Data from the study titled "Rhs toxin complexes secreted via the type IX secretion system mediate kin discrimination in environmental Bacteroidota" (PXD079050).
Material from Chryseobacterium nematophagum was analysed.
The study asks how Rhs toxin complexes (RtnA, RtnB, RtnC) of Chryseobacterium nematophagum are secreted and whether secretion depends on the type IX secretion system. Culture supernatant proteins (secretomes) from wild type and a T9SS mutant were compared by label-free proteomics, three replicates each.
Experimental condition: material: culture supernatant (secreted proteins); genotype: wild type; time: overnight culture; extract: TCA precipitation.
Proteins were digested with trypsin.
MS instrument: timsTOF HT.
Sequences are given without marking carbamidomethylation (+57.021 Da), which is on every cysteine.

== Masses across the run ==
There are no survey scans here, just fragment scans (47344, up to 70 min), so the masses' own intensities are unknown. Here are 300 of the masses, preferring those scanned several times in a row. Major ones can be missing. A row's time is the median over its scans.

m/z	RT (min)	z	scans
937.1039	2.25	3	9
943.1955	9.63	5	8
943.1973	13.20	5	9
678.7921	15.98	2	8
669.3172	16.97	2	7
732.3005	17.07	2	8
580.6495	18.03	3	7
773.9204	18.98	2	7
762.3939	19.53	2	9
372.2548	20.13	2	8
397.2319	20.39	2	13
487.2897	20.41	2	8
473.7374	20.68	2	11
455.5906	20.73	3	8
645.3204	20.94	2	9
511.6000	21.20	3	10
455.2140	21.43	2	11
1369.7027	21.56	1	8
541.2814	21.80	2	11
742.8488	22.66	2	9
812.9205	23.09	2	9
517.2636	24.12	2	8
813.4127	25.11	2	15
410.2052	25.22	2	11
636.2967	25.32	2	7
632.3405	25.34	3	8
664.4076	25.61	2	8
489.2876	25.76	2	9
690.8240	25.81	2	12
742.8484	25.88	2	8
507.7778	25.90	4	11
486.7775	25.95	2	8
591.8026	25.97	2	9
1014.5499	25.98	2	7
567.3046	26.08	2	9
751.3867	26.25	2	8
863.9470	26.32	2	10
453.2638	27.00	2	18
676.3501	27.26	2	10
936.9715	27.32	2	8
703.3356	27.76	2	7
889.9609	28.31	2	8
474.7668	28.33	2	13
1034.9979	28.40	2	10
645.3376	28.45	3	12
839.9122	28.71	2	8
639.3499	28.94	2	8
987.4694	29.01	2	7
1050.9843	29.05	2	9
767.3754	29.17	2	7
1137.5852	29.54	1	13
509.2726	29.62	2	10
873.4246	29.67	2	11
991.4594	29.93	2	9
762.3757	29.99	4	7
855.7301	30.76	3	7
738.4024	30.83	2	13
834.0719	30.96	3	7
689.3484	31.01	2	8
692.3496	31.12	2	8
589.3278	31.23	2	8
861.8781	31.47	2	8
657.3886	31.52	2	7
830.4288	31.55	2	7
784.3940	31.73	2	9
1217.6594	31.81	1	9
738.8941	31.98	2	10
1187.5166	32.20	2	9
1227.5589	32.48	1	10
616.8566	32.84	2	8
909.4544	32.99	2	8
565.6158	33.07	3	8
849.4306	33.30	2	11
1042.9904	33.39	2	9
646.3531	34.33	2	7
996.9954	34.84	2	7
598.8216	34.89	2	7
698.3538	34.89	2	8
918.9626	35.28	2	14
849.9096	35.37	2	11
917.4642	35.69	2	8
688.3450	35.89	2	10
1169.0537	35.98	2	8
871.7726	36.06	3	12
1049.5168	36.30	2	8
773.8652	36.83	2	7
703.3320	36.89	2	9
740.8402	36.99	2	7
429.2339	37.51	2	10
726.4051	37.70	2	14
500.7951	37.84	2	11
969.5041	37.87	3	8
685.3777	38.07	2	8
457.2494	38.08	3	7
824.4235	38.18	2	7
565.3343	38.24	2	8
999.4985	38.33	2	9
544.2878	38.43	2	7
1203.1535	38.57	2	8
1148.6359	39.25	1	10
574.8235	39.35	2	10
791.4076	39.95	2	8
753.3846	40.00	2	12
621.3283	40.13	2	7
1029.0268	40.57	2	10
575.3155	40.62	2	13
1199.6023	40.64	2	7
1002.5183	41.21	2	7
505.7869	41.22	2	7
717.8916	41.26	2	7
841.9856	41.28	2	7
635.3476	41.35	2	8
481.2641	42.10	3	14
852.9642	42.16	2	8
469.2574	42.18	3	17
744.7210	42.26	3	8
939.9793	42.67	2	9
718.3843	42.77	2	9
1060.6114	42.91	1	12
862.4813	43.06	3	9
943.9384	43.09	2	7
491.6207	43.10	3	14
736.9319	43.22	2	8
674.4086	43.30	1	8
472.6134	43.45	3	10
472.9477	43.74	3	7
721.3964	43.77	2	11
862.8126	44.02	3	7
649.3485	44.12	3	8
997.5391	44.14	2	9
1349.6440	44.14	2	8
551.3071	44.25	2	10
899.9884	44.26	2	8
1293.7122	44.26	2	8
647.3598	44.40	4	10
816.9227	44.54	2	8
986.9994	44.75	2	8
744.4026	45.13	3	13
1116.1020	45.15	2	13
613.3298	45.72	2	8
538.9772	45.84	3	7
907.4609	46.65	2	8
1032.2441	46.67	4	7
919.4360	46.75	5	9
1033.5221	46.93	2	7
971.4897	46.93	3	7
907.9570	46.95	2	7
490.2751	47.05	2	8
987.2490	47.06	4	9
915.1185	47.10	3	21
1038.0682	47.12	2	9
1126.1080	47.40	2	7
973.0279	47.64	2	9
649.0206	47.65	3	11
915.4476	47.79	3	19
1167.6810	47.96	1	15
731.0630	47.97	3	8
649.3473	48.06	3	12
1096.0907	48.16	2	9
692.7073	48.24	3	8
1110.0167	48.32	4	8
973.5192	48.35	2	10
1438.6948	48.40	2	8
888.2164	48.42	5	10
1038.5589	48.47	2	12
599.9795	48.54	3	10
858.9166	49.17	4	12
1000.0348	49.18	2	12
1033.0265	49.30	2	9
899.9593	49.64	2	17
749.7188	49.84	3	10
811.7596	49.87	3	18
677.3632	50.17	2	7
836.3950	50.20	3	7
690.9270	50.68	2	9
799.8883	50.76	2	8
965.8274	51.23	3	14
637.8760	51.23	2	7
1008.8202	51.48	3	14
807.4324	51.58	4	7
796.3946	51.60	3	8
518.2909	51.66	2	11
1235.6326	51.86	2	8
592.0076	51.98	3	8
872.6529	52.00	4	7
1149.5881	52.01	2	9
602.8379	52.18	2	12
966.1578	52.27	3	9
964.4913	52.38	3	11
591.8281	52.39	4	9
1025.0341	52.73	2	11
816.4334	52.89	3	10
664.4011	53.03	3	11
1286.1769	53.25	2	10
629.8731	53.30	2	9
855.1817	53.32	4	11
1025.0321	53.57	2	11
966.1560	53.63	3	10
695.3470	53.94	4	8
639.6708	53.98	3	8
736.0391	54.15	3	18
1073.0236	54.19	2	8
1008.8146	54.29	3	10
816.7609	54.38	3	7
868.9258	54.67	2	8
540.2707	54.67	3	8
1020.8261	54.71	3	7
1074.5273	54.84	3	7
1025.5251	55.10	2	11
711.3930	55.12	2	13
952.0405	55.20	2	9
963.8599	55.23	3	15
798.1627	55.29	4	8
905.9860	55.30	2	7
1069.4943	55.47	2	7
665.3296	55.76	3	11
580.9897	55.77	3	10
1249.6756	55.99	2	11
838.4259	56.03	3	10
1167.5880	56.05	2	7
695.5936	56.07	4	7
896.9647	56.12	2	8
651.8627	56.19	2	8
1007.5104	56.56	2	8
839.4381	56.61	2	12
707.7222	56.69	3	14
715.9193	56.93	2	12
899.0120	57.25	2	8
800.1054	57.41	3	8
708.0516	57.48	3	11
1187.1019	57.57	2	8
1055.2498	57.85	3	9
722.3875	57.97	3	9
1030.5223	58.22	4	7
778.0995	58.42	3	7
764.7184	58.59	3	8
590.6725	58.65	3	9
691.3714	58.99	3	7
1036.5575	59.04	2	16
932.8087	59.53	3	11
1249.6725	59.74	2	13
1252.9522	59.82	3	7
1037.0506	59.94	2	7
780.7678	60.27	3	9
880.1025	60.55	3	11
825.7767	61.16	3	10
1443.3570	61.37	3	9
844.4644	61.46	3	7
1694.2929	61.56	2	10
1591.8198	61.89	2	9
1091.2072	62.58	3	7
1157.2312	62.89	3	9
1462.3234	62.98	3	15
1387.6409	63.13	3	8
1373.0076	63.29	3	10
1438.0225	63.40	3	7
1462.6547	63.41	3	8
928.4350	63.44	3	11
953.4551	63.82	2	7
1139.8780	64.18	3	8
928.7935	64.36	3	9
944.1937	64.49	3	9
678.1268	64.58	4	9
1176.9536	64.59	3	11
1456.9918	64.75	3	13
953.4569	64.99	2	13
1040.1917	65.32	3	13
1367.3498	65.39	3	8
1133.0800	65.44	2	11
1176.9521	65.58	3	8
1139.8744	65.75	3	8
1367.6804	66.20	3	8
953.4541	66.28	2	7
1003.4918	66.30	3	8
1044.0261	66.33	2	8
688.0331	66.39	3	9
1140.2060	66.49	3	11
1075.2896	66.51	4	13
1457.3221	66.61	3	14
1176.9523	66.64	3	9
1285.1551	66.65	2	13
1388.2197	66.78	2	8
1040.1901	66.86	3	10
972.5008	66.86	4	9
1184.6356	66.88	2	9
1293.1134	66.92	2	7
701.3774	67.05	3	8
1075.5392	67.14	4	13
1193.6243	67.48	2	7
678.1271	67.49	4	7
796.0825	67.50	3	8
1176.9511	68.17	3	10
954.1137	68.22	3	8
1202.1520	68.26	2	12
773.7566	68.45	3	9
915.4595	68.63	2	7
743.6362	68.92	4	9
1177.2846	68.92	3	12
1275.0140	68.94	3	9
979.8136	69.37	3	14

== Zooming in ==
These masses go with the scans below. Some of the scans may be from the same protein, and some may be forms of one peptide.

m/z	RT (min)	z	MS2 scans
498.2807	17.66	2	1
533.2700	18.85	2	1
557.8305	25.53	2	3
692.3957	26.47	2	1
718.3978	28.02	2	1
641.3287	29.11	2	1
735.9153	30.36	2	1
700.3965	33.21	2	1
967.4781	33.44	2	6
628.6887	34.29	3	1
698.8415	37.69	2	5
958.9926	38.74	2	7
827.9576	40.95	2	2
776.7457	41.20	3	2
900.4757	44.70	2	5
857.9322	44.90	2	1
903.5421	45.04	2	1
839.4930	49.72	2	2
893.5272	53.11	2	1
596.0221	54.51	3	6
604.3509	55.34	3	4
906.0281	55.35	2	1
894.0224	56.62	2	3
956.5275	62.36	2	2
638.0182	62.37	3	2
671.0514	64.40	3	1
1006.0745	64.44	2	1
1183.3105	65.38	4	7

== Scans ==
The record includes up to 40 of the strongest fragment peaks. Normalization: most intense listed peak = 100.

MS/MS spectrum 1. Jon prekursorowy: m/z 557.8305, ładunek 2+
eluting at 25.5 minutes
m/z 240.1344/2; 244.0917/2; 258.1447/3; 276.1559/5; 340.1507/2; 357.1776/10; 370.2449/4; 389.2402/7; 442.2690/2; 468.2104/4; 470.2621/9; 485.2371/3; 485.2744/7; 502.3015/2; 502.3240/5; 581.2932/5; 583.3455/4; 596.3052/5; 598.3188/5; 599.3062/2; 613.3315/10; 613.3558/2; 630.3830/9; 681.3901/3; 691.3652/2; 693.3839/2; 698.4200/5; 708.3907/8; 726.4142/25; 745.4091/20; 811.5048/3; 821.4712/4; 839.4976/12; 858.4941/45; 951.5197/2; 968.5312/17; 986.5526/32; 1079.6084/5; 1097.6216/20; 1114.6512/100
Leading candidate: KQIDQLIEK (75%); else KQLDQLIEK (20%)
Assignments for the first candidate:
  240.1344 b2-17
  244.0917 internal-DQ
  258.1447 y2-18
  276.1559 y2
  357.1776 internal-QID
  370.2449 b3
  389.2402 y3
  470.2621 internal-IDQL
  485.2371 internal-QIDQ
  485.2744 b4
  502.3240 y4
  596.3052 b5-17
  613.3315 b5
  613.3558 y5-17
  630.3830 y5
  698.4200 a6
  726.4142 b6
  745.4091 y6
  811.5048 a7
  839.4976 b7
  858.4941 y7
  951.5197 b8-17
  986.5526 y8
  1114.6512 parent

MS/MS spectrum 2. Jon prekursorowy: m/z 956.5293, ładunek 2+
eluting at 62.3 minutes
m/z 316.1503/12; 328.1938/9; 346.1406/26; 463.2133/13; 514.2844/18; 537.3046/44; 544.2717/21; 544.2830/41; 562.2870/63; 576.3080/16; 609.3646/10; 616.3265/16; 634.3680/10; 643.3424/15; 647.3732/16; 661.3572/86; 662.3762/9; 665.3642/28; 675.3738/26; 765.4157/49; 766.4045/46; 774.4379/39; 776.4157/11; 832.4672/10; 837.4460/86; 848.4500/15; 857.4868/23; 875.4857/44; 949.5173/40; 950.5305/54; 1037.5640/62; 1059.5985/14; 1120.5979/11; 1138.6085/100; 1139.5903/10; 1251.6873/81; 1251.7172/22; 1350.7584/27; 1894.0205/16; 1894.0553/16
Leading candidate: VVFSEVLTSLATQYNLK (99%)
Assignments:
  316.1503 internal-SEV
  537.3046 y4
  544.2717 b5-18
  562.2870 b5
  643.3424 b6-18
  661.3572 b6
  665.3642 y5
  766.4045 y6
  774.4379 b7
  837.4460 y7
  848.4500 y15-18(2+)
  857.4868 b8-18
  875.4857 b8
  950.5305 y8
  1037.5640 y9
  1120.5979 y10-18
  1138.6085 y10
  1251.6873 y11
  1350.7584 y12

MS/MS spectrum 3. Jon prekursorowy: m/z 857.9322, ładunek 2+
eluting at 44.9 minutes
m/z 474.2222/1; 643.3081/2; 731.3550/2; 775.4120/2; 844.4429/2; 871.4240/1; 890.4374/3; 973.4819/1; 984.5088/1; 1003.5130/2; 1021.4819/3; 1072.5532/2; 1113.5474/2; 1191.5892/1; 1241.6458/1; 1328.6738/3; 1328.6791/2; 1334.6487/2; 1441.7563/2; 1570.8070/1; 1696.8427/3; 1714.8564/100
Leading candidate: SGELSKEIEVFDFSK (99%)
Assignments:
  474.2222 b5
  643.3081 y5
  731.3550 b7
  844.4429 b8
  871.4240 y7
  973.4819 b9
  984.5088 y8
  1072.5532 b10
  1113.5474 y9
  1241.6458 y10
  1328.6738 y11
  1334.6487 b12
  1441.7563 y12
  1570.8070 y13
  1714.8564 parent

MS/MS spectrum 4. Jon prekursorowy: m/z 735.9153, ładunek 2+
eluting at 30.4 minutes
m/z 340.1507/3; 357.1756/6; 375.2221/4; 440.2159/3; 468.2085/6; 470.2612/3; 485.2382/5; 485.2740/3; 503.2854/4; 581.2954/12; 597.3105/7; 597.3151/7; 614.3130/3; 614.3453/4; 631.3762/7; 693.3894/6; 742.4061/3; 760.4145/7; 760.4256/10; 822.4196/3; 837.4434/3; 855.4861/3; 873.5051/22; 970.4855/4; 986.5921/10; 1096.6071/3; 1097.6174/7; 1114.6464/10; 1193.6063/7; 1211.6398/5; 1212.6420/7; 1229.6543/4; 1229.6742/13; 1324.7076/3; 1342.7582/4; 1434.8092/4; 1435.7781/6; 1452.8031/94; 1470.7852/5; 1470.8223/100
Leading candidate: QIDQLIEKQDIK (50%); else QLDQLIEKQDIK (50%)
Assignments for the first candidate:
  340.1507 b3-17
  357.1756 b3
  375.2221 y3
  468.2085 b4-17
  470.2612 internal-IDQL
  485.2382 b4
  485.2740 y4-18
  503.2854 y4
  581.2954 b5-17
  597.3105 b10-18(2+)
  614.3453 y5-17
  631.3762 y5
  693.3894 b6-18
  742.4061 y6-18
  760.4145 y6
  822.4196 b7-18
  855.4861 y7-18
  873.5051 y7
  986.5921 y8
  1096.6071 b9
  1097.6174 y9-17
  1114.6464 y9
  1193.6063 b10-18
  1211.6398 b10
  1212.6420 y10-17
  1229.6742 y10
  1324.7076 b11
  1342.7582 y11
  1470.8223 parent

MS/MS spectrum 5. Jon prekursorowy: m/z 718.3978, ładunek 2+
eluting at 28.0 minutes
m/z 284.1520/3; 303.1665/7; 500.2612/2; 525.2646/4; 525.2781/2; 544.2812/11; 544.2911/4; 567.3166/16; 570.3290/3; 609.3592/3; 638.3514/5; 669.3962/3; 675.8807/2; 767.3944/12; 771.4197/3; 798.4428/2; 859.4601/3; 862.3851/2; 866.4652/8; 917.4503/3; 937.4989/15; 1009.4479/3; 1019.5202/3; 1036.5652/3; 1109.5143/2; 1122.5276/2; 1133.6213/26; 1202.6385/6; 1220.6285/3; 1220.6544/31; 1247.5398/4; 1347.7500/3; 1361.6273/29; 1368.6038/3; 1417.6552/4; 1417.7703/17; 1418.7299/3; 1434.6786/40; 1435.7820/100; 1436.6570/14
Leading candidate: SKSPVAVEIYSQK (99%)
Assignments:
  303.1665 b3
  525.2646 y4
  567.3166 y10(2+)
  570.3290 b6
  609.3592 internal-PVAVEI
  638.3514 y5
  669.3962 b7
  767.3944 y6
  798.4428 b8
  866.4652 y7
  937.4989 y8
  1036.5652 y9
  1133.6213 y10
  1202.6385 y11-18
  1220.6544 y11
  1435.7820 parent

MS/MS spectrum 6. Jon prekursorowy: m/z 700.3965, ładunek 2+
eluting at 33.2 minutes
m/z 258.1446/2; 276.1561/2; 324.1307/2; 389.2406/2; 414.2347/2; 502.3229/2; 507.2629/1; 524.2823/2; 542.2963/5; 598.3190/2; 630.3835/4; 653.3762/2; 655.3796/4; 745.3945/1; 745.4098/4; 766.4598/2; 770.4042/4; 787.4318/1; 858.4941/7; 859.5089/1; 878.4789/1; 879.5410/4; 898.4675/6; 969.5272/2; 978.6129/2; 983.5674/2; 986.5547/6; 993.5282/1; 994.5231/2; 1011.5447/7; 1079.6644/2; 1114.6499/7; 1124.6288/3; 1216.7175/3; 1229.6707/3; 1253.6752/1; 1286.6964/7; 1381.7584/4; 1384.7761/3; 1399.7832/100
Leading candidate: LGDKQIDQLIEK (50%); else LGDKQLDQLIEK (50%)
Assignments for the first candidate:
  258.1446 a3
  276.1561 y2
  389.2406 y3
  414.2347 b4
  502.3229 y4
  524.2823 b5-18
  542.2963 b5
  630.3835 y5
  655.3796 b6
  745.4098 y6
  770.4042 b7
  858.4941 y7
  898.4675 b8
  969.5272 y8-17
  986.5547 y8
  993.5282 b9-18
  994.5231 b9-17
  1011.5447 b9
  1114.6499 y9
  1124.6288 b10
  1229.6707 y10
  1253.6752 b11
  1286.6964 y11
  1399.7832 parent

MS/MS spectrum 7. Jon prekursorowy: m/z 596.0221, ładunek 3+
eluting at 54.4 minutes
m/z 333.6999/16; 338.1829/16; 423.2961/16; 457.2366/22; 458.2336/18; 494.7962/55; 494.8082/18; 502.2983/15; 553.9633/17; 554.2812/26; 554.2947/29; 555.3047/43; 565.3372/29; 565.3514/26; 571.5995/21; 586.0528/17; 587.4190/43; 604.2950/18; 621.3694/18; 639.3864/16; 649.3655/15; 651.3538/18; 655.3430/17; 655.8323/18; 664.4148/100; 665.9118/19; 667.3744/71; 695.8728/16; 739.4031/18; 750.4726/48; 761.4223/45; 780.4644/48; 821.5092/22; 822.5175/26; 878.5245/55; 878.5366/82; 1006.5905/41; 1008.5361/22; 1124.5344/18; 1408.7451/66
Leading candidate: INTQPLIQGAYLITIK (99%)
Assignments:
  457.2366 b4
  494.7962 y9-18(2+)
  554.2947 b5
  587.4190 y5
  649.3655 b6-18
  667.3744 b6
  750.4726 y6
  780.4644 b7
  821.5092 y7
  878.5366 y8
  1006.5905 y9

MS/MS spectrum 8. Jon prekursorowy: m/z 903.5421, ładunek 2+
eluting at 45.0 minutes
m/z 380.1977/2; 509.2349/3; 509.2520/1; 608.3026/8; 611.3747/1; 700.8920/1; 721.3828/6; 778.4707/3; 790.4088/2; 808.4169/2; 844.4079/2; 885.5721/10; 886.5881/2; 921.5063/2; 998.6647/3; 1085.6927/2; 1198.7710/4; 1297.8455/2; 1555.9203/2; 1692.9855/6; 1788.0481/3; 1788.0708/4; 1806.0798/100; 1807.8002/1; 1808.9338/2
Leading candidate: IHEEVLSLPISSIIKK (99%)
Assignments:
  380.1977 b3
  509.2349 b4
  608.3026 b5
  611.3747 internal-PISSII
  700.8920 b13-18(2+)
  721.3828 b6
  778.4707 y14(2+)
  790.4088 b7-18
  808.4169 b7
  885.5721 y8
  921.5063 b8
  998.6647 y9
  1085.6927 y10
  1198.7710 y11
  1297.8455 y12
  1555.9203 y14
  1692.9855 y15
  1806.0798 parent

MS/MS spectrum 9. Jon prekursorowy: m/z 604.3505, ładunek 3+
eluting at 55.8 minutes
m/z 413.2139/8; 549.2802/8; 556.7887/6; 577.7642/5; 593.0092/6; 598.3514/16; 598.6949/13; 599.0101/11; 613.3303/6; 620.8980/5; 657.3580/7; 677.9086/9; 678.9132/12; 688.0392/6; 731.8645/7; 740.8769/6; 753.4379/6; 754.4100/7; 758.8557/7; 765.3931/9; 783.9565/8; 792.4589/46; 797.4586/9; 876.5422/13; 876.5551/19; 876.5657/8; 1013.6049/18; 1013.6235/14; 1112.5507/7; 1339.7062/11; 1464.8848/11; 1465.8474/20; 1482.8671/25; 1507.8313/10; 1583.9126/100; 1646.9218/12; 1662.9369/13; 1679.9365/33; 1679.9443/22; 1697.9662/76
Leading candidate: INTQDLIHGAYLIVIK (90%)
Assignments:
  598.3514 parent-18(3+)
  677.9086 y12(2+)
  783.9565 y14-17(2+)
  792.4589 y14(2+)
  876.5551 y8
  1013.6235 y9
  1339.7062 b12
  1465.8474 y13-17
  1482.8671 y13
  1583.9126 y14
  1646.9218 b15-18
  1679.9443 y15-18
  1697.9662 y15

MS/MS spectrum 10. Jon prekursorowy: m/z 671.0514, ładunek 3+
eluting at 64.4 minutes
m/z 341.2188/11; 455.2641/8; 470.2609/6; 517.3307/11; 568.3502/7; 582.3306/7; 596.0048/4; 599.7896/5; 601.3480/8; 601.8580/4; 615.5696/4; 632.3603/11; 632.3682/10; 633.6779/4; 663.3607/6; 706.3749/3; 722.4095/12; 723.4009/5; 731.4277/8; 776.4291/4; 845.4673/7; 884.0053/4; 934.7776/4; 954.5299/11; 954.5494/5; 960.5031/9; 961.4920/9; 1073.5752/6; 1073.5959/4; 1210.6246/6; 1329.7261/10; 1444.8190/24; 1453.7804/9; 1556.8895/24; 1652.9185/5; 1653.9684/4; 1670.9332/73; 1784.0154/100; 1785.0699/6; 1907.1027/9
Leading candidate: NIINILEKIDNVDGLLSK (99%)
Assignments:
  341.2188 b3
  455.2641 b4
  470.2609 internal-NILE
  517.3307 y5
  568.3502 b5
  601.3480 y11(2+)
  632.3603 y6
  722.4095 y13(2+)
  731.4277 y7
  776.4291 b14(2+)
  845.4673 y8
  884.0053 y16-17(2+)
  960.5031 y9
  1073.5752 y10
  1556.8895 y14
  1652.9185 y15-18
  1670.9332 y15
  1784.0154 y16

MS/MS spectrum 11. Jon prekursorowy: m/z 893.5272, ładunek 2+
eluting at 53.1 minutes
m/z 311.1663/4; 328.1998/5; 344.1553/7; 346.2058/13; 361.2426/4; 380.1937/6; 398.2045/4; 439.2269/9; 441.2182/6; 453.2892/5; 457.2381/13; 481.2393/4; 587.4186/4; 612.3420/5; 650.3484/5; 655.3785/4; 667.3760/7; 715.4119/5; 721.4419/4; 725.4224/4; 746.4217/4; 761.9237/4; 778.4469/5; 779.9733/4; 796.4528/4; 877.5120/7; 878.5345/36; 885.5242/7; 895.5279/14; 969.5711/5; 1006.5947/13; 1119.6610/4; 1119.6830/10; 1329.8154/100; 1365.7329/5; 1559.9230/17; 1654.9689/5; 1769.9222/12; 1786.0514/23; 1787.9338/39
Same neutral mass as scan 7, at another charge. Recurring here: scan 7's b4, b6, y5, y8 and y9.
Leading candidate: INTQPLIQGAYLITIK (90%)
Assignments:
  311.1663 b3-18
  344.1553 internal-NTQ
  361.2426 y3
  439.2269 b4-18
  457.2381 b4
  587.4186 y5
  650.3484 b6-17
  667.3760 b6
  779.9733 y14(2+)
  878.5345 y8
  1006.5947 y9
  1119.6830 y10
  1329.8154 y12
  1654.9689 y15-18
  1786.0514 parent

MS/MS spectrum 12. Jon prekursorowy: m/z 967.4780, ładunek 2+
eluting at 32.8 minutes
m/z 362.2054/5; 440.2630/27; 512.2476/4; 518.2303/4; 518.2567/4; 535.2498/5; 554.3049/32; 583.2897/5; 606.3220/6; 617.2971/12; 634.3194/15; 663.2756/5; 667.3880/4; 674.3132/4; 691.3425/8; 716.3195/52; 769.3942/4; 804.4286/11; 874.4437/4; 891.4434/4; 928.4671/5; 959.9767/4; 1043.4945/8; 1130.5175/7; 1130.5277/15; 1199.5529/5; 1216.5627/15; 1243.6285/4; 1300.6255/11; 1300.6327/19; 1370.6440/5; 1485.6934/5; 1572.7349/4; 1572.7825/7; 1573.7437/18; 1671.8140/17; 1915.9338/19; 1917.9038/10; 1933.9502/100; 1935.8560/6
Leading candidate: VYVSNAGLSN(+0.98)M(+15.99)NINPAPR (95%)
Assignments:
  362.2054 b3
  440.2630 y4
  554.3049 y5
  606.3220 a6
  617.2971 b6-17
  634.3194 b6
  667.3880 y6
  674.3132 b7-17
  691.3425 b7
  804.4286 b8
  928.4671 y8
  1043.4945 y9
  1130.5277 y10
  1300.6327 y12
  1572.7349 y15
  1573.7437 b15-18
  1671.8140 y16
  1933.9502 parent

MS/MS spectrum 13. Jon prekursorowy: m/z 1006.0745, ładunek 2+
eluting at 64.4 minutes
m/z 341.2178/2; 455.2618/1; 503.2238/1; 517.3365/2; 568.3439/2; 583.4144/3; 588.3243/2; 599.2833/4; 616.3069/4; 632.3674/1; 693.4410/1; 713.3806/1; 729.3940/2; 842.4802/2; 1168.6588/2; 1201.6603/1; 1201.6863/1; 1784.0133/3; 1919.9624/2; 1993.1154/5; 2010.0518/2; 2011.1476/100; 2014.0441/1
The same neutral mass as scan 10, at another charge and at about the same time. Shared peaks include that scan's b3, b4, b5, y5, y6 and y16.
Leading candidate: NIINILEKIDNVDGLLSK (90%)
Assignments:
  341.2178 b3
  455.2618 b4
  517.3365 y5
  568.3439 b5
  632.3674 y6
  1201.6863 y11
  1784.0133 y16
  2011.1476 parent
Another precursor seems to contribute: LSGMNIIINDLDQPLIIK, 2+, precursor 1005.57. Ions: y5 583.4144, b7 729.3940, b8 842.4802, y10 1168.6588

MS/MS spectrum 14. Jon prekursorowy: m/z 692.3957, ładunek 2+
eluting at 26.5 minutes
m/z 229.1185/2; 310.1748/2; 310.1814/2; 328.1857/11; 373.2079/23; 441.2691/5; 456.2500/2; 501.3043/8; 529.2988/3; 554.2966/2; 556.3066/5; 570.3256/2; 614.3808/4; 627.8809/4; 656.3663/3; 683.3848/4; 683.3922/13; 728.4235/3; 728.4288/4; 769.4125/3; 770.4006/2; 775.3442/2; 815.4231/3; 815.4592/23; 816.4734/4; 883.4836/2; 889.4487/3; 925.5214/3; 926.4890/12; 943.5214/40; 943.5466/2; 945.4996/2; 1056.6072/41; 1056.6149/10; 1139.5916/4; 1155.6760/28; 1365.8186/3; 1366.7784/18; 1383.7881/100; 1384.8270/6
Leading candidate: EVVIQSNLKPEK (99%)
Assignments:
  229.1185 b2
  310.1748 b3-18
  328.1857 b3
  373.2079 y3
  441.2691 b4
  501.3043 y4
  614.3808 y5
  627.8809 y11(2+)
  656.3663 b6
  683.3922 parent-18(2+)
  728.4288 y6
  770.4006 b7
  815.4592 y7
  883.4836 b8
  925.5214 y8-18
  926.4890 y8-17
  943.5214 y8
  1056.6072 y9
  1155.6760 y10
  1383.7881 parent

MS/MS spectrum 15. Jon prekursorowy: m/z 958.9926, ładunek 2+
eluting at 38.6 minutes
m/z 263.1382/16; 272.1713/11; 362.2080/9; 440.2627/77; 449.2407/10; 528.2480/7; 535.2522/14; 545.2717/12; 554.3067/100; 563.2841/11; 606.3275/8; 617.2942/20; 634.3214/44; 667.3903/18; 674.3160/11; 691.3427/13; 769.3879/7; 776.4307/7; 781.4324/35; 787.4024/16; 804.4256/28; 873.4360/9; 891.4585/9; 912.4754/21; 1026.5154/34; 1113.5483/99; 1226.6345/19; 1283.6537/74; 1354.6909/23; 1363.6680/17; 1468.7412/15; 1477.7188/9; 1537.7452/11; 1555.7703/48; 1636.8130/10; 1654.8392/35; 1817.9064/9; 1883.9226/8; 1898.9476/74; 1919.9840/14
Relative to scan 12, the neutral mass is about 16.97 Da lighter. Recurring here: scan 12's b3, b6, b7, b8, y4, y5 and y6. Shifted by that mass: that scan's y9 to 1026.5154, y10 to 1113.5483, y12 to 1283.6537, y15 to 1555.7703, y16 to 1654.8392.
Leading candidate: VYVSNAGLSNMNINPAPR (99%)
Assignments:
  263.1382 b2
  272.1713 y2
  362.2080 b3
  440.2627 y4
  449.2407 b4
  545.2717 b5-18
  554.3067 y5
  563.2841 b5
  606.3275 a6
  617.2942 b6-17
  634.3214 b6
  667.3903 y6
  674.3160 b7-17
  691.3427 b7
  769.3879 y15-18(2+)
  776.4307 a8
  781.4324 y7
  787.4024 b8-17
  804.4256 b8
  891.4585 b9
  912.4754 y8
  1026.5154 y9
  1113.5483 y10
  1226.6345 y11
  1283.6537 y12
  1354.6909 y13
  1363.6680 b13
  1468.7412 y14
  1477.7188 b14
  1537.7452 y15-18
  1555.7703 y15
  1636.8130 y16-18
  1654.8392 y16
  1817.9064 y17

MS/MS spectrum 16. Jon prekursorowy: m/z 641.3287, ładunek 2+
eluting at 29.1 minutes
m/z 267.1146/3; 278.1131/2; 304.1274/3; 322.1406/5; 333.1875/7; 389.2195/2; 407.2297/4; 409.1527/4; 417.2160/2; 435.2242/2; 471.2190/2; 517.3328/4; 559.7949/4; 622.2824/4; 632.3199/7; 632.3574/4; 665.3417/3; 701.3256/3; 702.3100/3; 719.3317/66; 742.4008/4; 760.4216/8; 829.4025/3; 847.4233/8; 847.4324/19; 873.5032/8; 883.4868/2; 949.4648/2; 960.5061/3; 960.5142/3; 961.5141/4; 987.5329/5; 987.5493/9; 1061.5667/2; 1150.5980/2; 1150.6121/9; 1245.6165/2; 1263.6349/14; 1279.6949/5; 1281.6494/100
Leading candidate: MYNIQDLKEK (99%)
Assignments:
  267.1146 a2
  409.1527 b3
  517.3328 y4
  632.3199 parent-18(2+)
  632.3574 y5
  742.4008 y6-18
  760.4216 y6
  873.5032 y7
  987.5493 y8
  1150.6121 y9
  1281.6494 parent

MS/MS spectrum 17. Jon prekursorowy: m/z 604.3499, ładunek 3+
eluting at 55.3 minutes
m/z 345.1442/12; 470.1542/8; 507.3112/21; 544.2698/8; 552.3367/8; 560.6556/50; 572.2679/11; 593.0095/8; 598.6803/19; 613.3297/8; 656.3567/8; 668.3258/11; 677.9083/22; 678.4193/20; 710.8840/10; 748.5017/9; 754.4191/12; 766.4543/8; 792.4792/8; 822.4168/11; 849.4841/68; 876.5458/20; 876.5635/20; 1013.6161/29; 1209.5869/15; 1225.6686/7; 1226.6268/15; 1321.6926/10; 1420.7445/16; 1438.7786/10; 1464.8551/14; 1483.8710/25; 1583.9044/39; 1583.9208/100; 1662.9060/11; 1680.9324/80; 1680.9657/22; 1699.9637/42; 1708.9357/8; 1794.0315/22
The same precursor as scan 9 and at about the same time. Recurring here: that scan's y8, y9, y12(2+) and y14.
Leading candidate: INTQDLIHGAYLIVIK (99%)
Assignments:
  507.3112 y9(2+)
  544.2698 a5
  572.2679 b5
  598.6803 parent-17(3+)
  668.3258 b6-17
  677.9083 y12(2+)
  748.5017 y6
  849.4841 y15(2+)
  876.5635 y8
  1013.6161 y9
  1209.5869 b11-17
  1226.6268 b11
  1321.6926 b12-18
  1464.8551 y13-18
  1583.9208 y14
  1680.9324 y15-17

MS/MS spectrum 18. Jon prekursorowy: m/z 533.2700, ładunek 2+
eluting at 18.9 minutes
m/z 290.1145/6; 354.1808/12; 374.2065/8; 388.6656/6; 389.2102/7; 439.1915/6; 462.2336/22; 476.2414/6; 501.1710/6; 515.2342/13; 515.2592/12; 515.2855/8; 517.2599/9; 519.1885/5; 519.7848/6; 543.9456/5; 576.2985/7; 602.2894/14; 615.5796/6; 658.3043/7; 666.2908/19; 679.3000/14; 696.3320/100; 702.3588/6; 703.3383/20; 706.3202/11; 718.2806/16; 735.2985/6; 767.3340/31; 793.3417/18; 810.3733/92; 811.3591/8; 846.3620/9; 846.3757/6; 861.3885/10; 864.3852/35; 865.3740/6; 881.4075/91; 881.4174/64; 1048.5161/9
Leading candidate: ALANYGSNQK (99%)
Assignments:
  389.2102 y3
  462.2336 internal-LANY
  476.2414 y4
  515.2592 b5-18
  679.3000 y6-17
  696.3320 y6
  793.3417 y7-17
  810.3733 y7
  864.3852 y8-17
  881.4075 y8

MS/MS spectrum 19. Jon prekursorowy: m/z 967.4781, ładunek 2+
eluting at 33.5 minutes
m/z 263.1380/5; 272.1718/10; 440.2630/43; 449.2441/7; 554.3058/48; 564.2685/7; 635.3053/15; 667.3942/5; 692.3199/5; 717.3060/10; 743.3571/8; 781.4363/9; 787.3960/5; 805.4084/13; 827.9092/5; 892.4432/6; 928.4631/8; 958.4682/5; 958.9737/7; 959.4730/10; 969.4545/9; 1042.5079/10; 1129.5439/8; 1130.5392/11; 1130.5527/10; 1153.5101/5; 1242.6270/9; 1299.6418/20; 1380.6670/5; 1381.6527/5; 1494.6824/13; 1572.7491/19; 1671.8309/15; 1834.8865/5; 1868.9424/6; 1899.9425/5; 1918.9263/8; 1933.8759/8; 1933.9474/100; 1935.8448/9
The same precursor as scan 12. A modification may sit on another residue here, which would move the fragments between the two sites. Shared peaks include scan 12's y4, y5, y6, y8, y15 and y16.
Leading candidate: VYVSN(+0.98)AGLSNM(+15.99)NINPAPR (98%)
Assignments:
  263.1380 b2
  272.1718 y2
  440.2630 y4
  449.2441 b4
  554.3058 y5
  564.2685 b5
  635.3053 b6
  667.3942 y6
  692.3199 b7
  743.3571 y14(2+)
  781.4363 y7
  787.3960 b8-18
  805.4084 b8
  827.9092 y16-17(2+)
  892.4432 b9
  928.4631 y8
  958.4682 parent-18(2+)
  958.9737 parent-17(2+)
  959.4730 parent-17(2+)+i
  1042.5079 y9
  1129.5439 y10
  1130.5392 y10+i
  1130.5527 y10+i
  1153.5101 b11
  1242.6270 y11
  1299.6418 y12
  1380.6670 b13
  1494.6824 b14
  1572.7491 y15
  1671.8309 y16
  1834.8865 y17
  1933.9474 parent

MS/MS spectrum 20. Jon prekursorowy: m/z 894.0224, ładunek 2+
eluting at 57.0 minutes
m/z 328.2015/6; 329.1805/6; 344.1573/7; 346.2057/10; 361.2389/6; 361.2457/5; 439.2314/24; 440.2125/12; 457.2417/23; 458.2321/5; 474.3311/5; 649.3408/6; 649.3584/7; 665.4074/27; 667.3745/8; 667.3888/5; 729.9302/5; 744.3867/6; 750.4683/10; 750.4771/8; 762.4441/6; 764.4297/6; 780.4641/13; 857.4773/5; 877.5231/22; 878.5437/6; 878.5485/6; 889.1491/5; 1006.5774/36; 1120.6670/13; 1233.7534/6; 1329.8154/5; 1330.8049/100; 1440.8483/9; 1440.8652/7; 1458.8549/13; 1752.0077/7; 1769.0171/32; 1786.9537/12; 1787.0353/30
Against scan 7, the neutral mass is about 0.99 Da heavier. Recurring here: that scan's b4, b6, b7, y6 and y8.
Leading candidate: INTQPLIQ(+0.98)GAYLITIK (99%)
Assignments:
  329.1805 b3
  344.1573 internal-NTQ
  361.2457 y3
  439.2314 b4-18
  440.2125 b4-17
  457.2417 b4
  474.3311 y4
  667.3745 b6
  729.9302 y13(2+)
  750.4771 y6
  762.4441 b7-18
  780.4641 b7
  878.5437 y8
  1120.6670 y10
  1233.7534 y11
  1330.8049 y12
  1440.8483 y13-18
  1458.8549 y13
  1787.0353 parent

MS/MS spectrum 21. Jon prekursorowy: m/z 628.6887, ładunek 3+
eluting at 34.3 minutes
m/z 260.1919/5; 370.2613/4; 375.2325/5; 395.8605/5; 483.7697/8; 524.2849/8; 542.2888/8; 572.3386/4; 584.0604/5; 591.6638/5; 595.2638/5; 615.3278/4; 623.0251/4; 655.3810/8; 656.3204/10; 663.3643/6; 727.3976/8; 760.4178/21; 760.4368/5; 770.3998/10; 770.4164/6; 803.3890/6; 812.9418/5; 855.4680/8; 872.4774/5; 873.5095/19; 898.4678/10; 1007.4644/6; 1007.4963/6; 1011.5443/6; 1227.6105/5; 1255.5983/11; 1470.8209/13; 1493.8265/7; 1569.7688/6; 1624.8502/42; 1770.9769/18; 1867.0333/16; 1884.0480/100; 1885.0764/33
Leading candidate: LGDKQIDQLIEKQDIK (50%); else LGDKQLDQLIEKQDIK (50%)
Assignments for the first candidate:
  260.1919 y2
  524.2849 b5-18
  542.2888 b5
  655.3810 b6
  663.3643 y11-17(2+)
  727.3976 y12-17(2+)
  760.4178 y6
  770.3998 b7
  812.9418 b14(2+)
  873.5095 y7
  898.4678 b8
  1011.5443 b9
  1470.8209 y12
  1624.8502 b14
  1770.9769 y15
  1884.0480 parent

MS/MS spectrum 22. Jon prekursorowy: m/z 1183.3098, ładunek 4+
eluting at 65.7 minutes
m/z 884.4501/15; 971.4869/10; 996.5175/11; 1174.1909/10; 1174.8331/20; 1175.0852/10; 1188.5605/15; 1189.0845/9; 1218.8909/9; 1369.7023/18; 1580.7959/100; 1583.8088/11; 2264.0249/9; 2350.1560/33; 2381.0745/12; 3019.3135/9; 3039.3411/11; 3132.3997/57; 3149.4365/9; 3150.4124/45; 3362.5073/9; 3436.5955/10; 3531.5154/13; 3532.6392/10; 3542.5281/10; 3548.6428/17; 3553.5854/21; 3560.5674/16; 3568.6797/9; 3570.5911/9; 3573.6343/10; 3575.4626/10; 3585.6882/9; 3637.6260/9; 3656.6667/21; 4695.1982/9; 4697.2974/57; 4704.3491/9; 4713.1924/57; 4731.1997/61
Leading candidate: no confident match

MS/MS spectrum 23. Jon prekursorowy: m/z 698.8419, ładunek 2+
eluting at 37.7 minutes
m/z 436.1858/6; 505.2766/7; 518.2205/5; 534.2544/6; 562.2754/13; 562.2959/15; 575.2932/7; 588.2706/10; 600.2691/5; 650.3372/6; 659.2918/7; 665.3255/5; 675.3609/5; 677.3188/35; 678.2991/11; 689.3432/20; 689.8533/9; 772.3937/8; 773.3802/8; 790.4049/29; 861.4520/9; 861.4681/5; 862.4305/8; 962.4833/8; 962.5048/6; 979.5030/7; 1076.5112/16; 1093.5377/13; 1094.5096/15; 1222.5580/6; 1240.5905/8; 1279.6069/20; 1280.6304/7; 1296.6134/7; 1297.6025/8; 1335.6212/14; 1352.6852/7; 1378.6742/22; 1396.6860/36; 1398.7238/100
Leading candidate: unknown

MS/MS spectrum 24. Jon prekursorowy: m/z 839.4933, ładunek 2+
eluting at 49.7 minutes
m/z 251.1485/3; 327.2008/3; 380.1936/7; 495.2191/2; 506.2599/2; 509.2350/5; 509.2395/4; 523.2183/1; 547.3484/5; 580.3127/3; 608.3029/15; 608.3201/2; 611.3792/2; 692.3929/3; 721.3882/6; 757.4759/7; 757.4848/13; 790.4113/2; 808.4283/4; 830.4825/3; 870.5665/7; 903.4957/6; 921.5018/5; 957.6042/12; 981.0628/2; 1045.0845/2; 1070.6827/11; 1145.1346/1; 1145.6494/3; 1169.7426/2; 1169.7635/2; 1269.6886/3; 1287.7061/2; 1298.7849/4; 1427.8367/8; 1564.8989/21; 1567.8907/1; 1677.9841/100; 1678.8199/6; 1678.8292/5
Compared with scan 8, the neutral mass is about 128.10 Da lighter. Shared peaks include that scan's b3, b4, b5, b6, b7 and b8. Shifted by that mass: that scan's y8 to 757.4848 (y7 here), y9 to 870.5665 (y8 here), y10 to 957.6042 (y9 here), y11 to 1070.6827 (y10 here), y12 to 1169.7426 (y11 here).
Leading candidate: IHEEVLSLPISSIIK (99%)
Assignments:
  251.1485 b2
  380.1936 b3
  495.2191 internal-HEEV
  509.2350 b4
  547.3484 y5
  580.3127 a5
  608.3029 b5
  611.3792 internal-PISSII
  721.3882 b6
  757.4848 y7
  790.4113 b7-18
  808.4283 b7
  830.4825 parent-18(2+)
  870.5665 y8
  903.4957 b8-18
  921.5018 b8
  957.6042 y9
  1070.6827 y10
  1169.7426 y11
  1287.7061 b12-18
  1298.7849 y12
  1427.8367 y13
  1564.8989 y14
  1677.9841 parent

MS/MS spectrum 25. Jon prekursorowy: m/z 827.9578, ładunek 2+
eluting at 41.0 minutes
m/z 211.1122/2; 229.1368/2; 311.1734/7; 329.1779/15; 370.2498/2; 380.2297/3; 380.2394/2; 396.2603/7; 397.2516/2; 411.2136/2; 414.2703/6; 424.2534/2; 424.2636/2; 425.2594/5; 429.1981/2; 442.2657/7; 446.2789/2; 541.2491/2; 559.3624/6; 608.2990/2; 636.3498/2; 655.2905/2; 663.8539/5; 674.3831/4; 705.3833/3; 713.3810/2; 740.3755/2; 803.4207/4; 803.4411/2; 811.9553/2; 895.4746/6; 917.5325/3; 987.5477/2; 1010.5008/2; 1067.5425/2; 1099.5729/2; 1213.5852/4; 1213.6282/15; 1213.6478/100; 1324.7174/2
Leading candidate: LNTIPEAIEDLKNGK (99%)
Assignments:
  311.1734 b3-18
  329.1779 b3
  414.2703 a4
  424.2534 b4-18
  429.1981 internal-AIED
  442.2657 b4
  446.2789 y4
  559.3624 y5
  655.2905 internal-PEAIED
  663.8539 y12(2+)
  674.3831 y6
  705.3833 y13-18(2+)
  803.4207 y7
  987.5477 y9
  1099.5729 y10-17
  1213.6478 y11

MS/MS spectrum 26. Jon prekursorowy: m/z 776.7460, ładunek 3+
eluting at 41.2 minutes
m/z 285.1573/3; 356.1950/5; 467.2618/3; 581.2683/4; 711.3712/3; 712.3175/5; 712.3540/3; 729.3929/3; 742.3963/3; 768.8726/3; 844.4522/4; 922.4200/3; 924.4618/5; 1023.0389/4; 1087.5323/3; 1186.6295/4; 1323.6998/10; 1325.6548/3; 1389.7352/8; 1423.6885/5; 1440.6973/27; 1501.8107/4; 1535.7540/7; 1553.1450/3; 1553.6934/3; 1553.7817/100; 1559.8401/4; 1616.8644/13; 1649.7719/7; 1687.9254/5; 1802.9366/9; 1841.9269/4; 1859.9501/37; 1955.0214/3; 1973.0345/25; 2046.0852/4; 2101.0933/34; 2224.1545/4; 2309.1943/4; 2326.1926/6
Leading candidate: NLGALGDAGGITTNDEKLAQTIR (90%)
Assignments:
  285.1573 b3
  356.1950 b4
  844.4522 y16(2+)
  1389.7352 y12
  1559.8401 y14
  1616.8644 y15
  1802.9366 y17
  1841.9269 y18-18
  1859.9501 y18
  1955.0214 y19-18
  1973.0345 y19
  2101.0933 y21

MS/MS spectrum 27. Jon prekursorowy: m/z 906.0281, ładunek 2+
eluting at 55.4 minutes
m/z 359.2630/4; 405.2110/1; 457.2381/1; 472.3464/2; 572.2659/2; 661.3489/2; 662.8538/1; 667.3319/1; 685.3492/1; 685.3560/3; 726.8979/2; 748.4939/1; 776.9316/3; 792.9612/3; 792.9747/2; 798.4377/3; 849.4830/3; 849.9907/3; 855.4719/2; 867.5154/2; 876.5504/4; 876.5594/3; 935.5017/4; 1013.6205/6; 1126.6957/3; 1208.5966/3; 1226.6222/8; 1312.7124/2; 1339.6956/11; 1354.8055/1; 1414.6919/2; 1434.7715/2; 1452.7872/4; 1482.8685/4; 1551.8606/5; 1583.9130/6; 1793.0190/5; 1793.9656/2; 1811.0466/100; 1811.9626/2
The same neutral mass as scan 9, in a different charge state and at about the same time. Recurring here: that scan's b12, y8, y9, y13 and y14.
Leading candidate: INTQDLIHGAYLIVIK (99%)
Assignments:
  359.2630 y3
  405.2110 internal-GAYL
  457.2381 b4
  472.3464 y4
  572.2659 b5
  661.3489 b12-18(2+)
  667.3319 b6-18
  685.3492 b6
  726.8979 b13(2+)
  748.4939 y6
  798.4377 b7
  849.4830 y15(2+)
  849.9907 y15(2+)+i
  876.5594 y8
  935.5017 b8
  1013.6205 y9
  1126.6957 y10
  1208.5966 b11-18
  1226.6222 b11
  1339.6956 b12
  1354.8055 y12
  1434.7715 b13-18
  1452.7872 b13
  1482.8685 y13
  1551.8606 b14
  1583.9130 y14
  1811.0466 parent

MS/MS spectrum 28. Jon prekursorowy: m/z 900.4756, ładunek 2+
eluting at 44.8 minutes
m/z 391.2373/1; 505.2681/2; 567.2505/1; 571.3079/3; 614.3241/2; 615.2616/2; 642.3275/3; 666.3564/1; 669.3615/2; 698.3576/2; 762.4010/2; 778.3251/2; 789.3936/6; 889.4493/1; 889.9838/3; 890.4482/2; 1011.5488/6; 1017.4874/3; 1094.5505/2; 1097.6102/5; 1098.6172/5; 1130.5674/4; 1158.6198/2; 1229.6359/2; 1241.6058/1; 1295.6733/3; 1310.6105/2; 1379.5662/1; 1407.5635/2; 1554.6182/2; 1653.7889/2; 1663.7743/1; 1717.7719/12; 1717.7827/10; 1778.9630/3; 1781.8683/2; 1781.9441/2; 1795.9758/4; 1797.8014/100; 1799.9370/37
Leading candidate: ELSQLVLGGNGIDEVEK (90%)
Assignments:
  571.3079 b5
  789.3936 y7
  1011.5488 b10
  1017.4874 y10
  1130.5674 y11
  1229.6359 y12
  1799.9370 parent

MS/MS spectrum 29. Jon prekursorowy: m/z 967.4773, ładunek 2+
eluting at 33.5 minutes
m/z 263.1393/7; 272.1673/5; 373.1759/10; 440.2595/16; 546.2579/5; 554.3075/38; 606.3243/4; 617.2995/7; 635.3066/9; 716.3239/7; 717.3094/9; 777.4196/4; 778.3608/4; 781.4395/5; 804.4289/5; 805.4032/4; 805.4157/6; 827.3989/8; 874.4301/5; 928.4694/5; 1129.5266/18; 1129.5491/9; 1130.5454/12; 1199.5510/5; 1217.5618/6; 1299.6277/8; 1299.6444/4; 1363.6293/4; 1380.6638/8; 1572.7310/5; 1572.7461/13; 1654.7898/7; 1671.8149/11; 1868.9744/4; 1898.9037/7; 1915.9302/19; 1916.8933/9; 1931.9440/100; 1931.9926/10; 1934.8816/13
Same precursor as scan 12. A modification may sit on another residue here, which would move the fragments between the two sites. Recurring here: scan 12's y4, y5, y8, y15 and y16.
Leading candidate: VYVSN(+0.98)AGLSNM(+15.99)NINPAPR (95%)
Assignments:
  263.1393 b2
  272.1673 y2
  440.2595 y4
  546.2579 b5-18
  554.3075 y5
  617.2995 b6-18
  635.3066 b6
  777.4196 a8
  778.3608 y15-17(2+)
  781.4395 y7
  805.4032 b8
  827.3989 y16-18(2+)
  874.4301 b9-18
  928.4694 y8
  1129.5491 y10
  1299.6444 y12
  1363.6293 b13-17
  1380.6638 b13
  1572.7461 y15
  1654.7898 y16-17
  1671.8149 y16

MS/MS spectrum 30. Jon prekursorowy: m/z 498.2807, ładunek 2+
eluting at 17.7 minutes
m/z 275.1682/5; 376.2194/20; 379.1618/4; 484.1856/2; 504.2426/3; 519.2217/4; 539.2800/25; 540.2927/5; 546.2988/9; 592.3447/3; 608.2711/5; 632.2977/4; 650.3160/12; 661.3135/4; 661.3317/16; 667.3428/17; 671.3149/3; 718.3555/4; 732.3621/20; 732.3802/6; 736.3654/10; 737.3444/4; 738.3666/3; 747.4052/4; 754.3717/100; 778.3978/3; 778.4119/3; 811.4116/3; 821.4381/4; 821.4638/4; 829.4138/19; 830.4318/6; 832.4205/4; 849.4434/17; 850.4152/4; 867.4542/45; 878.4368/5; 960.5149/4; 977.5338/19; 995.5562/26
Leading candidate: KLSQYTGAK (99%)
Assignments:
  275.1682 y3
  376.2194 y4
  379.1618 internal-SQY
  539.2800 y5
  650.3160 y6-17
  667.3428 y6
  736.3654 y7-18
  737.3444 y7-17
  754.3717 y7
  778.4119 b7
  832.4205 b8-17
  849.4434 b8
  850.4152 y8-17
  867.4542 y8
  995.5562 parent

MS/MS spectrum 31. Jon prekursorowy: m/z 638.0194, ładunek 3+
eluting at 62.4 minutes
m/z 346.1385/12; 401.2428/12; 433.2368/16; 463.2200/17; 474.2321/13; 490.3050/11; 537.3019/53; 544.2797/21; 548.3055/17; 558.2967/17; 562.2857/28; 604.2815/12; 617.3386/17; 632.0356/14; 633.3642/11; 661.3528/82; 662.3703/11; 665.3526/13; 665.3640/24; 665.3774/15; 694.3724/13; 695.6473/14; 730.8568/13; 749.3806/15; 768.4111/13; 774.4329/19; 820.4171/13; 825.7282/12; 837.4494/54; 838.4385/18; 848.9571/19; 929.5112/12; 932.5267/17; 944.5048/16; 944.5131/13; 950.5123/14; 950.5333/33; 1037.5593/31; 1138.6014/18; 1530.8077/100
The same neutral mass as scan 2, in a different charge state and at about the same time. The peaks in common include scan 2's b6, b7, y4, y5, y7, y8, y9 and y10.
Leading candidate: VVFSEVLTSLATQYNLK (99%)
Assignments:
  433.2368 b4
  463.2200 internal-VFSE
  537.3019 y4
  544.2797 b5-18
  562.2857 b5
  617.3386 y11-18(2+)
  661.3528 b6
  665.3640 y5
  749.3806 y6-17
  774.4329 b7
  820.4171 y7-17
  837.4494 y7
  848.9571 y15-17(2+)
  932.5267 y8-18
  944.5048 b9-18
  950.5333 y8
  1037.5593 y9
  1138.6014 y10

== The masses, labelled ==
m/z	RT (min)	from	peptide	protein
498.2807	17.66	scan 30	KLSQYTGAK	DegT/DnrJ/EryC1/StrS family aminotransferase (A0A3M7LEC1)
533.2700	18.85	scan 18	ALANYGSNQK	DegT/DnrJ/EryC1/StrS family aminotransferase (A0A3M7LEC1)
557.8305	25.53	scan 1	KQIDQLIEK (I or L uncertain)	T9SS C-terminal target domain-containing protein (A0A3M7L8L5)
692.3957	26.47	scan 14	EVVIQSNLKPEK	TonB-dependent receptor (A0A3M7L7Z6)
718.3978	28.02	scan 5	SKSPVAVEIYSQK	TonB-dependent receptor (A0A3M7L7Z6)
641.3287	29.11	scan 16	MYNIQDLKEK	Uncharacterized protein (A0A3M7TD98)
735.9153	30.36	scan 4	QIDQLIEKQDIK (I or L uncertain)	T9SS C-terminal target domain-containing protein (A0A3M7L8L5)
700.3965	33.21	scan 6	LGDKQIDQLIEK (I or L uncertain)	T9SS C-terminal target domain-containing protein (A0A3M7L8L5)
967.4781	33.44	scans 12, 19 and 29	VYVSN(+0.98)AGLSNM(+15.99)NINPAPR	Uncharacterized protein (A0A3M7L999)
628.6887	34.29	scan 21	LGDKQIDQLIEKQDIK (I or L uncertain)	T9SS C-terminal target domain-containing protein (A0A3M7L8L5)
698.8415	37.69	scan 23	unknown	-
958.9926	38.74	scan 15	VYVSNAGLSNMNINPAPR	Uncharacterized protein (A0A3M7L999)
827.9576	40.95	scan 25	LNTIPEAIEDLKNGK	ribB
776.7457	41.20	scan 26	NLGALGDAGGITTNDEKLAQTIR	DegT/DnrJ/EryC1/StrS family aminotransferase (A0A3M7LEC1)
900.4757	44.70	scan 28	ELSQLVLGGNGIDEVEK	a variant or close relative of T9SS C-terminal target domain-containing protein (A0A3M7L8L5)
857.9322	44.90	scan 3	SGELSKEIEVFDFSK	ABC transporter ATPase (A0A3M7LET6)
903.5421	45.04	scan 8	IHEEVLSLPISSIIKK	DegT/DnrJ/EryC1/StrS family aminotransferase (A0A3M7LEC1)
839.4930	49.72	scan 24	IHEEVLSLPISSIIK	DegT/DnrJ/EryC1/StrS family aminotransferase (A0A3M7LEC1)
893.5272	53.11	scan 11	INTQPLIQGAYLITIK	T9SS C-terminal target domain-containing protein (A0A3M7L8L5)
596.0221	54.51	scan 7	INTQPLIQGAYLITIK	T9SS C-terminal target domain-containing protein (A0A3M7L8L5)
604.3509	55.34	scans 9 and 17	INTQDLIHGAYLIVIK	a variant or close relative of T9SS C-terminal target domain-containing protein (A0A3M7L8L5)
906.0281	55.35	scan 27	INTQDLIHGAYLIVIK	a variant or close relative of T9SS C-terminal target domain-containing protein (A0A3M7L8L5)
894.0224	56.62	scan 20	INTQPLIQ(+0.98)GAYLITIK	T9SS C-terminal target domain-containing protein (A0A3M7L8L5)
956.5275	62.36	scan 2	VVFSEVLTSLATQYNLK	DegT/DnrJ/EryC1/StrS family aminotransferase (A0A3M7LEC1)
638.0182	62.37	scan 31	VVFSEVLTSLATQYNLK	DegT/DnrJ/EryC1/StrS family aminotransferase (A0A3M7LEC1)
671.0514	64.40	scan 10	NIINILEKIDNVDGLLSK	Uncharacterized protein (A0A3M7TD98)
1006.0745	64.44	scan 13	NIINILEKIDNVDGLLSK	Uncharacterized protein (A0A3M7TD98)
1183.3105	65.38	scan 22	unknown	-

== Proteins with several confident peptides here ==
- Scans 1, 4, 6, 7, 9, 11, 17, 20, 21, 27 and 28: 7 peptides of T9SS C-terminal target domain-containing protein (D1632_15385, A0A3M7L8L5) or of its close relatives.
- Scans 2, 8, 18, 24, 26, 30 and 31: 6 peptides of DegT/DnrJ/EryC1/StrS family aminotransferase (D1632_03530, A0A3M7LEC1). These scans cover residues 43-51, 140-156, 190-222 and 338-353 of its 367 residues.
- Scans 5 and 14: 2 peptides of TonB-dependent receptor (D1632_15065, A0A3M7L7Z6). These scans cover residues 62-74 and 456-467 of its 690 residues.
- Scans 10, 13 and 16: 2 peptides of Uncharacterized protein (D1631_03220, A0A3M7TD98). These scans cover residues 1-10 and 17-34 of its 486 residues.